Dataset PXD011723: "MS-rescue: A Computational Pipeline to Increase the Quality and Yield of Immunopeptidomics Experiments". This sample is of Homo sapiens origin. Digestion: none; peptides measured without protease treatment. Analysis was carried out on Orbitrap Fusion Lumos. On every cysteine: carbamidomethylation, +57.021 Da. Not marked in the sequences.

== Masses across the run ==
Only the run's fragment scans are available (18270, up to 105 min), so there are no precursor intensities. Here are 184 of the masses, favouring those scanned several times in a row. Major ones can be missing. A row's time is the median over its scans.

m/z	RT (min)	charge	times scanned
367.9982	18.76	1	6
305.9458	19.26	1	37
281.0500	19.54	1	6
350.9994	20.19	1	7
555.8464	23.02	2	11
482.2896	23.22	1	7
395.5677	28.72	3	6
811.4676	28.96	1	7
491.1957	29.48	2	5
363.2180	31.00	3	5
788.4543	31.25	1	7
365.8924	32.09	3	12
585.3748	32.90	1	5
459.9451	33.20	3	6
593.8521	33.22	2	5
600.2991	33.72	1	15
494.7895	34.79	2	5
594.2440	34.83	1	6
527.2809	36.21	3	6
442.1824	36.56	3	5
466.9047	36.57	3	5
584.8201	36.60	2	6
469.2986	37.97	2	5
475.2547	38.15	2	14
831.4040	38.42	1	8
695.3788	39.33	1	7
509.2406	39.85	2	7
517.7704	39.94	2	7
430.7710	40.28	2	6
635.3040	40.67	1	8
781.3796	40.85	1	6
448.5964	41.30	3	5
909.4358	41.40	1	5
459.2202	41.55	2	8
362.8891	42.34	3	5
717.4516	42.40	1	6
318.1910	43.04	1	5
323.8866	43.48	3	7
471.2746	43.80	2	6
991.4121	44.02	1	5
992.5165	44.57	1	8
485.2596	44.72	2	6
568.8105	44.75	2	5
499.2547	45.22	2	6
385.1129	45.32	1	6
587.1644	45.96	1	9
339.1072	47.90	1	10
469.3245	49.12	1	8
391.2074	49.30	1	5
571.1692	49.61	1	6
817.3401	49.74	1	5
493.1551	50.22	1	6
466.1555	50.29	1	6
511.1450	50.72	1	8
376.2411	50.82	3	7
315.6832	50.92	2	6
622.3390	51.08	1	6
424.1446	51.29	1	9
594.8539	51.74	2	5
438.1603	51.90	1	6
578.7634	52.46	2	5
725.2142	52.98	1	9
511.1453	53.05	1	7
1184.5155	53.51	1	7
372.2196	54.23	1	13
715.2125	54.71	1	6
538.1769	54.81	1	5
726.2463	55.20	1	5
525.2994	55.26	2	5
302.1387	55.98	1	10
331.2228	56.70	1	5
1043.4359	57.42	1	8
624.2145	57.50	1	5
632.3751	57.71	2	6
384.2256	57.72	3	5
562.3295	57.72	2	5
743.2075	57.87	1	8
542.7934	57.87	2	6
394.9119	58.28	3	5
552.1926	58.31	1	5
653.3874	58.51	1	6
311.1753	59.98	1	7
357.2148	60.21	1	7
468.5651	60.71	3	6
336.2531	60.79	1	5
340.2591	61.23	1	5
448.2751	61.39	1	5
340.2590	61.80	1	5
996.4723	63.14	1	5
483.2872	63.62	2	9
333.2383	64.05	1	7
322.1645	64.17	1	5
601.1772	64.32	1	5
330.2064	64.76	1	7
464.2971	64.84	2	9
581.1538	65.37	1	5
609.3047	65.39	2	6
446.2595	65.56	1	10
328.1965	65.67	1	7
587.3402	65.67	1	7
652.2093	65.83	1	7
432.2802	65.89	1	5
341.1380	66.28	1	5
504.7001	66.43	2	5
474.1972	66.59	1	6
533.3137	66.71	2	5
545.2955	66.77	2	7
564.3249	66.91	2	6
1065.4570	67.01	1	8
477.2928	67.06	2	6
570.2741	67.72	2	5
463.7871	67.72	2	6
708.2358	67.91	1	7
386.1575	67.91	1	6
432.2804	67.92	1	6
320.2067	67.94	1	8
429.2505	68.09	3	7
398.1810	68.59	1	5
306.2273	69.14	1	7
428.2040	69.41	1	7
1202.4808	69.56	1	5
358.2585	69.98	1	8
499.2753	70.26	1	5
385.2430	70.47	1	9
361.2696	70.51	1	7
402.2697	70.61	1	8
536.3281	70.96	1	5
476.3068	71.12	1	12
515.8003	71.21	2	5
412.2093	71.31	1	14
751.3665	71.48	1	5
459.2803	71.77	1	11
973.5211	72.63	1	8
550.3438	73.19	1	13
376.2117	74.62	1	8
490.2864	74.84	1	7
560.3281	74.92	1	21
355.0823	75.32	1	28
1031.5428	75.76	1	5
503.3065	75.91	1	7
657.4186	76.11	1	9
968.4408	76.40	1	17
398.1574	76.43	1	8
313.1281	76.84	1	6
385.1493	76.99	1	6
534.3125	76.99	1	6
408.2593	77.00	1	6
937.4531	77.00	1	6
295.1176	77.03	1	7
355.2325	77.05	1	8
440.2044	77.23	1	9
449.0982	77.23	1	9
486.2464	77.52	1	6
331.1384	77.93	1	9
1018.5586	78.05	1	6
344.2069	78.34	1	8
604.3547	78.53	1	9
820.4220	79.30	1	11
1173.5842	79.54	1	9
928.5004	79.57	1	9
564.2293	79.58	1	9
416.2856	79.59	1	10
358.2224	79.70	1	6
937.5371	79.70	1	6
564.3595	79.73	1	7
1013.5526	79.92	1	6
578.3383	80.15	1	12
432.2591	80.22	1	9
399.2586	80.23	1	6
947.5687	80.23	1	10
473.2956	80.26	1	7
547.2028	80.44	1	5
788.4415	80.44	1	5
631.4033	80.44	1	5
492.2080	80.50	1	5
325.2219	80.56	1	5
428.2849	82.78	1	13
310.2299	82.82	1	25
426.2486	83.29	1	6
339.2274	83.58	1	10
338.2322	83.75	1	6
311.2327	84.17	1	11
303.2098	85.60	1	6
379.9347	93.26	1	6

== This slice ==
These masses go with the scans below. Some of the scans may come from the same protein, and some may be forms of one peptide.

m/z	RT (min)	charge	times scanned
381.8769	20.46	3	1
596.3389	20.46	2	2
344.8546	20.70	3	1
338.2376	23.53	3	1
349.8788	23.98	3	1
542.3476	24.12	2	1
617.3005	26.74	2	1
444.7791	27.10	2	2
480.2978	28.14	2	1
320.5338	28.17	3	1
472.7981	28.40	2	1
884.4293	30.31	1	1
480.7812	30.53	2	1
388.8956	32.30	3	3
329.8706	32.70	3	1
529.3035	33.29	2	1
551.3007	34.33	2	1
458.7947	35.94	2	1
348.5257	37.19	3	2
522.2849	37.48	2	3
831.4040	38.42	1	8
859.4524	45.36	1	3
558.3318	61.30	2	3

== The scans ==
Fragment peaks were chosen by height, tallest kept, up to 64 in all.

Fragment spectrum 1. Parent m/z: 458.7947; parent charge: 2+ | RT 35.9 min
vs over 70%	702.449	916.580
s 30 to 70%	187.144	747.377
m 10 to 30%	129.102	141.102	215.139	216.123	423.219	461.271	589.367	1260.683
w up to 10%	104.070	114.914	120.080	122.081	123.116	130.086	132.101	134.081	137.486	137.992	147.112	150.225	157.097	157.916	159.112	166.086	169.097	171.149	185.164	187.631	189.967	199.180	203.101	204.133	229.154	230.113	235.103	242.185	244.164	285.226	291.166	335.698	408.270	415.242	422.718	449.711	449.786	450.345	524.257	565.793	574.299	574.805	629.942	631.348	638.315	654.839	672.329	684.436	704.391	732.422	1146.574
Leading candidate: TLLKGISGK, 99%
Source protein: ATP-binding cassette sub-family G member 1 (ABCG1, P45844)
Fragment assignments: 916.580 [precursor] | 702.449 [y7] | 187.144 [a2] | 215.139 [b2] | 461.271 [y5] | 589.367 [y6] | 129.102 [y1-H2O] | 408.270 [y8²⁺] | 291.166 [y3] | 147.112 [y1] | 449.786 [precursor-H2O²⁺] | 684.436 [y7-H2O] | 204.133 [y2] | 130.086 [y1-NH3]

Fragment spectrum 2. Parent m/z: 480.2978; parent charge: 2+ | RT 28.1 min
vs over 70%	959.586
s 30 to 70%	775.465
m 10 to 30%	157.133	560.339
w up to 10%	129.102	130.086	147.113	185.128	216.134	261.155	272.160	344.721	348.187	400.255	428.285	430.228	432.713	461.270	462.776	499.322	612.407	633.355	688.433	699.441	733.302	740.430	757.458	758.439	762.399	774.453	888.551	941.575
Leading candidate: ALSKVISNK, 99%
Source protein: Phosphatidylinositol-3,5-bisphosphate 3-phosphatase MTMR4 (MTMR4, Q9NYA4)
Fragment assignments: 959.586 [precursor] | 775.465 [y7] | 157.133 [a2] | 560.339 [y5] | 888.551 [y8] | 129.102 [y1-H2O] | 185.128 [b2] | 461.270 [y4] | 688.433 [y6] | 348.187 [y3] | 216.134 [internal SK] | 758.439 [y7-NH3] | 499.322 [b5] | 757.458 [y7-H2O] | 612.407 [b6] | 147.113 [y1] | 261.155 [y2] | 400.255 [b4] | 428.285 [internal LSKV] | 272.160 [b3] | 344.721 [y6²⁺] | 130.086 [y1-NH3] | 699.441 [b7]

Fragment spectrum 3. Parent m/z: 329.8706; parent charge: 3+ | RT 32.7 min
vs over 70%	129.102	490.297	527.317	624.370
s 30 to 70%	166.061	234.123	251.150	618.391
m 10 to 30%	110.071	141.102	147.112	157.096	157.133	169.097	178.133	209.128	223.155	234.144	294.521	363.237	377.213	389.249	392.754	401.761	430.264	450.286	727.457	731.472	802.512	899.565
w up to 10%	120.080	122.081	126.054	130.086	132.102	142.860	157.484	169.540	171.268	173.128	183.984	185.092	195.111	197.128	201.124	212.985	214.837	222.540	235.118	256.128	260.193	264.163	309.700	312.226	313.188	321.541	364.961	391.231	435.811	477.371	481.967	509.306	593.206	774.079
Leading candidate: none found

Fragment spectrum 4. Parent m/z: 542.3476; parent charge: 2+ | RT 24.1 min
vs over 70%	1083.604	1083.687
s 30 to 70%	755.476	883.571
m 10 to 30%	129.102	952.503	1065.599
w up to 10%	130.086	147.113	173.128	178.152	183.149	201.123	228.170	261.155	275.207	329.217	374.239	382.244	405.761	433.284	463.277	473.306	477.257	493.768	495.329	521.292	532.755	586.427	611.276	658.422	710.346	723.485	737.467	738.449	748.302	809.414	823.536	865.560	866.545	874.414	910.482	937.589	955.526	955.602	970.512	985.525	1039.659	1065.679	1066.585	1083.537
Leading candidate: TVKPGKVINK, 99%
Source protein: Membrane-associated guanylate kinase, WW and PDZ domain-containing protein 3 (MAGI3, Q5TCQ9)
Fragment assignments: 1083.687 [precursor] | 755.476 [y7] | 883.571 [y8] | 129.102 [y1-H2O] | 173.128 [a2] | 147.113 [y1] | 738.449 [y7-NH3] | 201.123 [b2] | 866.545 [y8-NH3] | 495.329 [internal PGKVI] | 261.155 [y2] | 658.422 [y6] | 823.536 [b8] | 130.086 [y1-NH3] | 374.239 [y3] | 937.589 [b9] | 382.244 [internal VKPG] | 329.217 [b3] | 473.306 [y4]
Apparently also in the isolation window: GTDSHLVVKK [z=2] - 275.207 [y2] | 586.427 [y5] | 611.276 [b6] | 710.346 [b7] | 723.485 [y6] | 809.414 [b8]

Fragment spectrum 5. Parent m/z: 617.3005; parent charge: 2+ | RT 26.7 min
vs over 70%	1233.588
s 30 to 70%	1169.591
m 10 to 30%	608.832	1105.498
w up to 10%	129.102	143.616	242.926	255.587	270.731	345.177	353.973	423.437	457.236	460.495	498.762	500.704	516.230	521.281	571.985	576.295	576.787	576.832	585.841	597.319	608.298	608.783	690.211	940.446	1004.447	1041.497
Leading candidate: KTDEYFRM[Oxidation]K, 99%
Source protein: TBC1 domain family member 15 (TBC1D15, Q8TC07) (or a close relative)
Fragment assignments: 1233.588 [precursor] | 1105.498 [y8] | 1041.497 [y8-CH4SO] | 129.102 [y1-H2O] | 608.783 [precursor-NH3²⁺] | 1004.447 [y7] | 608.298 [precursor-H2O²⁺] | 940.446 [b7] | 345.177 [b3] | 597.319 [y4]

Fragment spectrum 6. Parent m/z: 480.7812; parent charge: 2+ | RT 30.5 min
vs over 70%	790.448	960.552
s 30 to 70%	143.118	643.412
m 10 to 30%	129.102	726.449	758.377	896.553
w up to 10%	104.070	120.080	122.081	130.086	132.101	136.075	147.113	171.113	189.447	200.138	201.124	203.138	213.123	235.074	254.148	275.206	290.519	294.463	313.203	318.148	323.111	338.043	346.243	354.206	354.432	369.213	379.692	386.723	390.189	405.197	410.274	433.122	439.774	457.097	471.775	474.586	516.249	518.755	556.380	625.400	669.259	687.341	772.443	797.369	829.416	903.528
Leading candidate: GIM[Oxidation]SPLAKK, 99%
Source protein: AT-rich interactive domain-containing protein 5B (ARID5B, Q14865) (or a close relative)
Fragment assignments: 960.552 [precursor] | 790.448 [y7] | 143.118 [a2] | 643.412 [y6] | 726.449 [y7-CH4SO] | 129.102 [y1-H2O] | 171.113 [b2] | 556.380 [y5] | 318.148 [b3] | 147.113 [y1] | 903.528 [y8] | 275.206 [y2] | 386.723 [y7-H2O²⁺] | 346.243 [y3] | 235.074 [internal M[Oxidation]S] | 471.775 [precursor-H2O²⁺] | 625.400 [y6-H2O] | 410.274 [internal PLAK] | 772.443 [y7-H2O] | 130.086 [y1-NH3] | 313.203 [y6-H2O²⁺] | 254.148 [b3-CH4SO] | 369.213 [internal SPLA] | 200.138 [internal AK]

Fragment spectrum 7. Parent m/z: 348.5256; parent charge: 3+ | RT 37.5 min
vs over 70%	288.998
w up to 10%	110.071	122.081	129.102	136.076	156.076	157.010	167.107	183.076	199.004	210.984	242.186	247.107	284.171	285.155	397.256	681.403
Leading candidate: AQYGNILKH, 99%
Source protein: Nucleoporin NUP35 (NUP35, Q8NFH5)
Fragment assignments: 136.076 [immonium Y] | 156.076 [y1] | 681.403 [y6] | 397.256 [y3] | 284.171 [y2] | 110.071 [immonium H] | 183.076 [b2-NH3]

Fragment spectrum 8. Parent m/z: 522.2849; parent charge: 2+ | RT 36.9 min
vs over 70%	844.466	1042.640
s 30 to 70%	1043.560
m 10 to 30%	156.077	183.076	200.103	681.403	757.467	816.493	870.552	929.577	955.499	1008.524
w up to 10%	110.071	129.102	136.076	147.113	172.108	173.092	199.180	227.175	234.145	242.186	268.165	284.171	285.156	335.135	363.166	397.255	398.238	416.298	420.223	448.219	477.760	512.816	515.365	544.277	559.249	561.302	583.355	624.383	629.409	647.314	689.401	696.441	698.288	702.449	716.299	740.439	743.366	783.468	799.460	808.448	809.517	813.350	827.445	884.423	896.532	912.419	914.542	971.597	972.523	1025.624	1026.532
The same neutral mass as scan 7, in a different charge state. Shared peaks include that scan's y1, y2, y3 and y6.
Leading candidate: AQYGNILKH, 99%
Source protein: Nucleoporin NUP35 (NUP35, Q8NFH5)
Fragment assignments: 844.466 [y7] | 1043.560 [precursor] | 200.103 [b2] | 955.499 [y8-NH3] | 681.403 [y6] | 156.077 [y1] | 183.076 [b2-NH3] | 972.523 [y8] | 284.171 [y2] | 448.219 [internal YGNI] | 397.255 [y3] | 647.314 [b6] | 624.383 [y5] | 110.071 [immonium H] | 398.238 [internal GNIL] | 335.135 [internal YGN] | 827.445 [y7-NH3] | 363.166 [b3] | 285.156 [internal GNI] | 172.108 [a2] | 743.366 [b7-NH3] | 136.076 [immonium Y]
Apparently also in the isolation window: ATLQNVLRK [z=2] - 147.113 [y1] | 173.092 [b2] | 416.298 [y3] | 515.365 [y4] | 629.409 [y5] | 757.467 [y6] | 870.552 [y7] | 896.532 [b8] | 971.597 [y8]

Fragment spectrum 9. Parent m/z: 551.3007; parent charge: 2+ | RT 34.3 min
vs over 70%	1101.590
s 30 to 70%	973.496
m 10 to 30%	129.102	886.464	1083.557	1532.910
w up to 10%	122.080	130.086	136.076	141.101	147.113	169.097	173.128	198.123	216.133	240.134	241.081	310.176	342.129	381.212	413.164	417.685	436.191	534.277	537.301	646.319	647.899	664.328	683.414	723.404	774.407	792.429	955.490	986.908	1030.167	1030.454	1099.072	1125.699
Leading candidate: KSYSVGVAYK, 99%
Source protein: FSD1-like protein (FSD1L, Q9BXM9)
Fragment assignments: 1101.590 [precursor] | 973.496 [y9] | 129.102 [y1-H2O] | 886.464 [y8] | 792.429 [b8] | 955.490 [b9] | 723.404 [y7] | 147.113 [y1] | 310.176 [y2] | 381.212 [y3] | 136.076 [immonium Y] | 537.301 [y5] | 130.086 [y1-NH3] | 774.407 [b8-H2O] | 216.133 [b2] | 198.123 [b2-H2O]

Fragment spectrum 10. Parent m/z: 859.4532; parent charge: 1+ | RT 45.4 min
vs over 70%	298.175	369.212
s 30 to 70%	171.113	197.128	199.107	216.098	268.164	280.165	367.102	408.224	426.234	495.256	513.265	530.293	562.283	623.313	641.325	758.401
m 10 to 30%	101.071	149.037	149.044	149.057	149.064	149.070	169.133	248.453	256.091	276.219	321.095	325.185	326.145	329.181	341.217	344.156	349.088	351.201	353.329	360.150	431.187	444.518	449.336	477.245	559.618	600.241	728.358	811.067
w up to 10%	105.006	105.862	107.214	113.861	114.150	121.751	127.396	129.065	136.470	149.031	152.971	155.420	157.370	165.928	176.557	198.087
Leading candidate: TPVAGSQSL, 99%
Source protein: Serine/arginine repetitive matrix protein 2 (SRRM2, Q9UQ35)
Fragment assignments: 298.175 [b3] | 369.212 [b4] | 495.256 [b6-H2O] | 199.107 [b2] | 171.113 [a2] | 216.098 [internal SQ] | 426.234 [b5] | 623.313 [b7-H2O] | 268.164 [internal PVA] | 408.224 [b5-H2O] | 513.265 [b6] | 197.128 [internal PV] | 641.325 [b7] | 758.401 [y8] | 562.283 [y6] | 169.133 [internal PV-CO] | 325.185 [internal PVAG] | 329.181 [y3-H2O] | 344.156 [internal AGSQ] | 360.150 [internal GSQS] | 341.217 [a4] | 728.358 [b8] | 101.071 [immonium Q] | 351.201 [b4-H2O] | 198.087 [internal SQ-H2O] | 129.065 [internal AG]

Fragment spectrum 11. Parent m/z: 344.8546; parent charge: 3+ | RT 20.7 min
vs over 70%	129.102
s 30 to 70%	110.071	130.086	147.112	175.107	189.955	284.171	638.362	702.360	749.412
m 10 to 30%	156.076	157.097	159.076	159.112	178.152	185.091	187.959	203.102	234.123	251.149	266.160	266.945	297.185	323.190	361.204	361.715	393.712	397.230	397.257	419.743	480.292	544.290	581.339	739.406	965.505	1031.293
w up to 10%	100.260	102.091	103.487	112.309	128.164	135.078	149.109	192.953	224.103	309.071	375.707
Leading candidate: KTTGTM[Oxidation]IHK, 99%
Source protein: Protein mono-ADP-ribosyltransferase PARP4 (PARP4, Q9UKK3)
Fragment assignments: 129.102 [y1-H2O] | 130.086 [y1-NH3] | 638.362 [y6-CH4SO] | 284.171 [y2] | 147.112 [y1] | 702.360 [y6] | 110.071 [immonium H] | 739.406 [y7-CH4SO] | 397.257 [y3] | 157.097 [b3-H2O²⁺] | 544.290 [y4] | 266.160 [y2-H2O] | 480.292 [y4-CH4SO] | 581.339 [y5-CH4SO]

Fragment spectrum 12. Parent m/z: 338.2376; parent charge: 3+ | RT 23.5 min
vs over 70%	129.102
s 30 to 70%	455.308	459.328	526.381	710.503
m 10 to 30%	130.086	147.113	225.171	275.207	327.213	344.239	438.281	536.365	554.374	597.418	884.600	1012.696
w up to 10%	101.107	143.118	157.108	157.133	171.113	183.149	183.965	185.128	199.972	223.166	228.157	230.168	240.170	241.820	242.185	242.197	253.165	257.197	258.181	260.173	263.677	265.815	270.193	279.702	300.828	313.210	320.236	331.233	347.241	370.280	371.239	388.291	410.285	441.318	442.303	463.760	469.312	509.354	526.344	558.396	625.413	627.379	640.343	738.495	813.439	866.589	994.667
Leading candidate: RIGKVAIKK, 99%
Source protein: Ras GTPase-activating protein 2 (RASA2, Q15283)
Fragment assignments: 129.102 [y1-H2O] | 455.308 [b4] | 526.381 [a5] | 459.328 [y4] | 710.503 [a7] | 275.207 [y2] | 327.213 [b3] | 554.374 [b5] | 597.418 [a6] | 536.365 [b5-H2O] | 438.281 [b4-NH3] | 147.113 [y1] | 1012.696 [precursor] | 130.086 [y1-NH3] | 257.197 [y2-H2O] | 625.413 [b6] | 388.291 [y3] | 242.185 [internal IK] | 558.396 [y5] | 157.133 [internal AI-CO] | 270.193 [b2] | 242.197 [a2] | 738.495 [b7] | 258.181 [y2-NH3] | 230.168 [y4²⁺] | 185.128 [internal AI] | 171.113 [internal IG] | 313.210 [b6²⁺] | 143.118 [internal IG-CO] | 866.589 [b8] | 253.165 [b2-NH3] | 228.157 [b4²⁺] | 279.702 [y5²⁺] | 370.280 [y3-H2O] | 441.318 [y4-H2O] | 101.107 [immonium K] | 442.303 [y4-NH3]

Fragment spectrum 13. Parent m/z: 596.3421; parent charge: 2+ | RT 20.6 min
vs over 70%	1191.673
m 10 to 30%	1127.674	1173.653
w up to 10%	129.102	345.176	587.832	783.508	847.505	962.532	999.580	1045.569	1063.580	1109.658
Leading candidate: KTDPKM[Oxidation]LSKK, 90%
Source protein: Origin recognition complex subunit 3 (ORC3, Q9UBD5)
Fragment assignments: 1191.673 [precursor] | 1063.580 [y9] | 847.505 [y7] | 1045.569 [b9] | 345.176 [b3] | 962.532 [y8] | 129.102 [y1-H2O] | 587.832 [precursor-NH3²⁺] | 783.508 [y7-CH4SO] | 999.580 [y9-CH4SO]

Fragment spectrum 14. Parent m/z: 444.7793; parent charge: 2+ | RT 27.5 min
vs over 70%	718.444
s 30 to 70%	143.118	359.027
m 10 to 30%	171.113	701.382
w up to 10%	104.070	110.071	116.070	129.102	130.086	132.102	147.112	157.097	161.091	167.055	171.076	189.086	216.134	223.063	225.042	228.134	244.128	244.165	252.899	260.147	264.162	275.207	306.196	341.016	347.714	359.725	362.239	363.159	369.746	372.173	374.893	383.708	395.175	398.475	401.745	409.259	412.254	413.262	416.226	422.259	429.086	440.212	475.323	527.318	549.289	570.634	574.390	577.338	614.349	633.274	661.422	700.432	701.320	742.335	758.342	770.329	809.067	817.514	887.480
Leading candidate: AVGSVLSKK, 99%
Source protein: Vacuolar protein sorting-associated protein 33A (VPS33A, Q96AX1)
Fragment assignments: 718.444 [y7] | 143.118 [a2] | 171.113 [b2] | 409.259 [y8²⁺] | 129.102 [y1-H2O] | 661.422 [y6] | 362.239 [y3] | 475.323 [y4] | 359.725 [y7²⁺] | 700.432 [y7-H2O] | 527.318 [b6] | 574.390 [y5] | 147.112 [y1] | 244.128 [internal VGS] | 614.349 [b7] | 817.514 [y8] | 275.207 [y2] | 228.134 [b3] | 216.134 [internal SK] | 157.097 [internal VG] | 130.086 [y1-NH3]

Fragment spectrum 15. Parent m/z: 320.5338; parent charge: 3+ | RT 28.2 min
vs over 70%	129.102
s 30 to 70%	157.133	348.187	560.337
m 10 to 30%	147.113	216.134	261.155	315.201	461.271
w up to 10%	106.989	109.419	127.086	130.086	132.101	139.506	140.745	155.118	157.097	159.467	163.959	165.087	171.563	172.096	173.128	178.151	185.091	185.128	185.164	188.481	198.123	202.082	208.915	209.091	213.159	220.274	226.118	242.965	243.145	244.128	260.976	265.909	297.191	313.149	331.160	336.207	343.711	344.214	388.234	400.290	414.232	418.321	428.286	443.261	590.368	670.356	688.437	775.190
Same neutral mass as scan 2, at another charge and at about the same time. Shared peaks include scan 2's b2, y1, y2, y3, y4, y5 and y6.
Leading candidate: ALSKVISNK, 99%
Source protein: Phosphatidylinositol-3,5-bisphosphate 3-phosphatase MTMR4 (MTMR4, Q9NYA4)
Fragment assignments: 129.102 [y1-H2O] | 348.187 [y3] | 157.133 [a2] | 560.337 [y5] | 461.271 [y4] | 216.134 [internal SK] | 261.155 [y2] | 147.113 [y1] | 315.201 [internal SKV] | 688.437 [y6] | 130.086 [y1-NH3] | 244.128 [y2-NH3] | 428.286 [internal LSKV] | 185.164 [internal VI-CO] | 198.123 [internal SK-H2O] | 213.159 [internal VI] | 331.160 [y3-NH3] | 185.128 [b2] | 336.207 [y6-NH3²⁺] | 443.261 [y4-H2O] | 414.232 [internal VISN] | 297.191 [internal SKV-H2O] | 388.234 [y7²⁺] | 243.145 [y2-H2O] | 202.082 [internal SN]

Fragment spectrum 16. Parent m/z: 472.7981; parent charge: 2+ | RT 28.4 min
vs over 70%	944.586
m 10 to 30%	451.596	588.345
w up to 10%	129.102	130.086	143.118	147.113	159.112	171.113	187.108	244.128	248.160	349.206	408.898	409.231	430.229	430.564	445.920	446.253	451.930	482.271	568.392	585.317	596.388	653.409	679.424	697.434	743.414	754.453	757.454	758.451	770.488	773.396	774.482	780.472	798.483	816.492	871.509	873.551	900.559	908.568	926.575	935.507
Leading candidate: AVIRGVTTK, 98%
Source protein: DNA repair protein SWI5 homolog (SWI5, Q1ZZU3)
Fragment assignments: 944.586 [precursor] | 798.483 [b8] | 697.434 [b7] | 147.113 [y1] | 143.118 [a2] | 129.102 [y1-H2O] | 596.388 [b6] | 780.472 [b8-H2O] | 774.482 [y7] | 770.488 [a8] | 248.160 [y2] | 130.086 [y1-NH3] | 679.424 [b7-H2O] | 171.113 [b2] | 757.454 [y7-NH3] | 568.392 [a6] | 349.206 [y3] | 873.551 [y8]

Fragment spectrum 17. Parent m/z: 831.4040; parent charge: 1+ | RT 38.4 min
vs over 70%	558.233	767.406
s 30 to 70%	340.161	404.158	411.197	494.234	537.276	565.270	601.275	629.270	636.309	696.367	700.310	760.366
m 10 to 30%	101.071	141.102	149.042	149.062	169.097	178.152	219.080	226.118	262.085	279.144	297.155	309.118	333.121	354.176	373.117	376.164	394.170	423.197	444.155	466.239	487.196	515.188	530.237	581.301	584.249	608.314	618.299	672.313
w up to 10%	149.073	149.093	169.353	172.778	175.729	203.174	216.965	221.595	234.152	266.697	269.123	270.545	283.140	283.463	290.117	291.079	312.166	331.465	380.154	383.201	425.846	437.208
Leading candidate: APQGGM[Oxidation]AAL, 99%
Source protein: Alpha-adducin (ADD1, P35611)
Fragment assignments: 767.406 [precursor-CH4SO] | 558.233 [b6] | 629.270 [b7] | 340.161 [internal PQGG] | 565.270 [b7-CH4SO] | 636.309 [b8-CH4SO] | 760.366 [y8] | 494.234 [b6-CH4SO] | 601.275 [a7] | 700.310 [b8] | 411.197 [b5] | 696.367 [y8-CH4SO] | 530.237 [a6] | 487.196 [internal PQGGM[Oxidation]] | 101.071 [immonium Q] | 333.121 [internal GGM[Oxidation]A] | 354.176 [b4] | 672.313 [a8] | 141.102 [a2] | 297.155 [b3] | 262.085 [internal GGM[Oxidation]] | 169.097 [b2] | 394.170 [b5-NH3] | 290.117 [internal M[Oxidation]AA] | 383.201 [a5] | 283.140 [internal PQG]

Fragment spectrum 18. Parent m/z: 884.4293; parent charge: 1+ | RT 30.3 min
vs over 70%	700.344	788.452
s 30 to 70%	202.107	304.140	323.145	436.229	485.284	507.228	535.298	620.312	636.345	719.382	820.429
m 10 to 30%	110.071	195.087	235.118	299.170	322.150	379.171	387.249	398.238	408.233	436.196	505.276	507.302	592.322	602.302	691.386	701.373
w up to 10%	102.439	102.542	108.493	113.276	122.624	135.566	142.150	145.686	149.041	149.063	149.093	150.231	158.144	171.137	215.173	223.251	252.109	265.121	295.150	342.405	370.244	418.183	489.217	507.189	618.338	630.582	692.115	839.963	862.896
Leading candidate: SPHGGALVM[Oxidation], 99%
Source protein: Integrator complex subunit 1 (INTS1, Q8N201)
Fragment assignments: 700.344 [y7] | 636.345 [y7-CH4SO] | 620.312 [b7] | 323.145 [internal HGGA] | 719.382 [b8] | 820.429 [precursor-CH4SO] | 507.228 [b6] | 322.150 [b3] | 691.386 [a8] | 299.170 [internal GGAL] | 602.302 [b7-H2O] | 379.171 [b4] | 592.322 [a7] | 701.373 [b8-H2O] | 110.071 [immonium H] | 436.196 [b5] | 418.183 [b5-H2O] | 489.217 [b6-H2O] | 265.121 [y2] | 252.109 [internal HGG]

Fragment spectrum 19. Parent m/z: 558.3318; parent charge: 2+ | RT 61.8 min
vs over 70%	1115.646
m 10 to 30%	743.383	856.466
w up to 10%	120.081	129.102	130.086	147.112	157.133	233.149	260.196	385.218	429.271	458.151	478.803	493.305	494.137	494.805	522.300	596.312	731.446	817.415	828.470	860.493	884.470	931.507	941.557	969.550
Leading candidate: RLDPNFLLK, 99%
Source protein: Fanconi anemia group D2 protein (FANCD2, Q9BXW9)
Fragment assignments: 743.383 [b6] | 856.466 [b7] | 969.550 [b8] | 385.218 [b3] | 731.446 [y6] | 147.112 [y1] | 260.196 [y2] | 596.312 [b5] | 828.470 [a7] | 129.102 [y1-H2O] | 120.081 [immonium F] | 941.557 [a8] | 130.086 [y1-NH3]

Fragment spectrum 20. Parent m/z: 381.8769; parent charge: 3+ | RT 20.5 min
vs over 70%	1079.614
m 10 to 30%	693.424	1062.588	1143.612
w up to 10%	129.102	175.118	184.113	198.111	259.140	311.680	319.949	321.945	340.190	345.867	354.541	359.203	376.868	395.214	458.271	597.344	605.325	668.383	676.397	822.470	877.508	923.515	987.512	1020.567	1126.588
Leading candidate: RTHARVM[Oxidation]TR, 90%
Source protein: Protein transport protein Sec16A (SEC16A, O15027)
Fragment assignments: 1143.612 [precursor] | 923.515 [y8-CH4SO] | 605.325 [b5-NH3] | 822.470 [y7-CH4SO] | 458.271 [y4-CH4SO] | 359.203 [y3-CH4SO] | 259.140 [y2-NH3] | 987.512 [y8] | 175.118 [y1] | 395.214 [b3] | 198.111 [b3²⁺] | 311.680 [b5²⁺]

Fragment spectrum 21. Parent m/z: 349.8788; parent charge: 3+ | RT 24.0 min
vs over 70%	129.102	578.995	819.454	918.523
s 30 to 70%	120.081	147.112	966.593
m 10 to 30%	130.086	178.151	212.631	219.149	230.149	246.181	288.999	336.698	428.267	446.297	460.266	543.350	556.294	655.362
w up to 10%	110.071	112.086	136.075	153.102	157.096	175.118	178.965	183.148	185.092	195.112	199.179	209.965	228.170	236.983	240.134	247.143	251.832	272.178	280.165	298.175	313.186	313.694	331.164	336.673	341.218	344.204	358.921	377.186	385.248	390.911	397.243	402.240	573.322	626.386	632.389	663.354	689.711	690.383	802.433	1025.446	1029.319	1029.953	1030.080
Leading candidate: KTKM[Oxidation]PSLVK, 99%
Source protein: Formin-binding protein 4 (FNBP4, Q8N3X1)
Fragment assignments: 129.102 [y1-H2O] | 147.112 [y1] | 130.086 [y1-NH3] | 543.350 [y5] | 246.181 [y2] | 460.266 [y8²⁺] | 230.149 [b2] | 428.267 [y8-CH4SO²⁺] | 446.297 [y4] | 626.386 [y6-CH4SO] | 272.178 [y5²⁺] | 336.673 [b6-NH3²⁺] | 690.383 [y6] | 341.218 [b3-NH3] | 344.204 [precursor-NH3³⁺] | 228.170 [y2-H2O]

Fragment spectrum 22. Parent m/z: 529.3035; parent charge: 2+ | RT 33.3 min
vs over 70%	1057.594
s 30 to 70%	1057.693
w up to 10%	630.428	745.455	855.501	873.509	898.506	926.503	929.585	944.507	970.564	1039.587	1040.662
Leading candidate: SPQDKRTLL, 90%
Source protein: TBC1 domain family member 15 (TBC1D15, Q8TC07)
Fragment assignments: 1057.594 [precursor] | 970.564 [y8] | 926.503 [b8] | 873.509 [y7] | 745.455 [y6] | 630.428 [y5] | 855.501 [y7-H2O] | 898.506 [a8]

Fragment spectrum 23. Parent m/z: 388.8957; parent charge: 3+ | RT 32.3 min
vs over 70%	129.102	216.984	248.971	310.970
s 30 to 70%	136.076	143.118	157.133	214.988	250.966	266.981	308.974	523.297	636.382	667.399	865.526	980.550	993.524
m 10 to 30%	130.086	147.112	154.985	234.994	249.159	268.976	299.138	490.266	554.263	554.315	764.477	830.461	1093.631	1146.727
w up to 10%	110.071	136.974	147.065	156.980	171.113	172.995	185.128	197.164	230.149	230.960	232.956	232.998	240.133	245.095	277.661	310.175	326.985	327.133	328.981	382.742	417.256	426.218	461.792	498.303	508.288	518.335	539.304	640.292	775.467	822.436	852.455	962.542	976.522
Leading candidate: ALDTKIGRYK, 99%
Source protein: SWI/SNF-related matrix-associated actin-dependent regulator of chromatin subfamily A member 5 (SMARCA5, O60264)
Fragment assignments: 129.102 [y1-H2O] | 636.382 [y5] | 136.076 [immonium Y] | 980.550 [y8] | 865.526 [y7] | 523.297 [y4] | 157.133 [a2] | 1093.631 [y9] | 764.477 [y6] | 147.112 [y1] | 130.086 [y1-NH3] | 382.742 [y6²⁺] | 310.175 [y2] | 962.542 [y8-H2O] | 185.128 [b2]

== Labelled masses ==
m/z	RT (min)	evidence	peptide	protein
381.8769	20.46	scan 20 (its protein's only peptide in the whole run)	RTHARVM[Oxidation]TR	SEC16A (rests on one peptide)
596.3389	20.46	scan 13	KTDPKM[Oxidation]LSKK	ORC3
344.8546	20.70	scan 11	KTTGTM[Oxidation]IHK	PARP4
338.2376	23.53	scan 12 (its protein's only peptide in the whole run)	RIGKVAIKK	RASA2 (rests on one peptide)
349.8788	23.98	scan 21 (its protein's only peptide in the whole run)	KTKM[Oxidation]PSLVK	FNBP4 (rests on one peptide)
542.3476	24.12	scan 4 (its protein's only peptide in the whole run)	TVKPGKVINK	MAGI3 (rests on one peptide)
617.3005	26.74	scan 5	KTDEYFRM[Oxidation]K	TBC1D15 (or a close relative)
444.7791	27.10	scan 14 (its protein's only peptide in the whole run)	AVGSVLSKK	VPS33A (rests on one peptide)
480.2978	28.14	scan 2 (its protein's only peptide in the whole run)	ALSKVISNK	MTMR4 (rests on one peptide)
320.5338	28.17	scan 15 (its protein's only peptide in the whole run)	ALSKVISNK	MTMR4 (rests on one peptide)
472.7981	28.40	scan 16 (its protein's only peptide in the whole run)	AVIRGVTTK	SWI5 (rests on one peptide)
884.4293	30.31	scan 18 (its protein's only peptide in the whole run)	SPHGGALVM[Oxidation]	INTS1 (rests on one peptide)
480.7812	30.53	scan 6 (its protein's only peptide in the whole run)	GIM[Oxidation]SPLAKK	ARID5B (or a close relative) (rests on one peptide)
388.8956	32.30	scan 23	ALDTKIGRYK	SMARCA5
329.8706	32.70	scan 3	unknown	-
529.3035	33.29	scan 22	SPQDKRTLL	TBC1D15
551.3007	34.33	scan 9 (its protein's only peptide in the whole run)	KSYSVGVAYK	FSD1L (rests on one peptide)
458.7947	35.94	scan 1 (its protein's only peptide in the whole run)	TLLKGISGK	ABCG1 (rests on one peptide)
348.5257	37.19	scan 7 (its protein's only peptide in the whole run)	AQYGNILKH	NUP35 (rests on one peptide)
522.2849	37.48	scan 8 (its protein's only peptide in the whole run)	AQYGNILKH	NUP35 (rests on one peptide)
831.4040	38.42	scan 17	APQGGM[Oxidation]AAL	ADD1
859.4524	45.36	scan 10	TPVAGSQSL	SRRM2
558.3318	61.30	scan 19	RLDPNFLLK	FANCD2

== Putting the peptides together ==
- Scans 5 and 22: 2 peptides of TBC1 domain family member 15 (TBC1D15, Q8TC07). These scans cover residues 186-194 and 379-387 of its 691 residues. 1 of the peptides could also come from a close relative.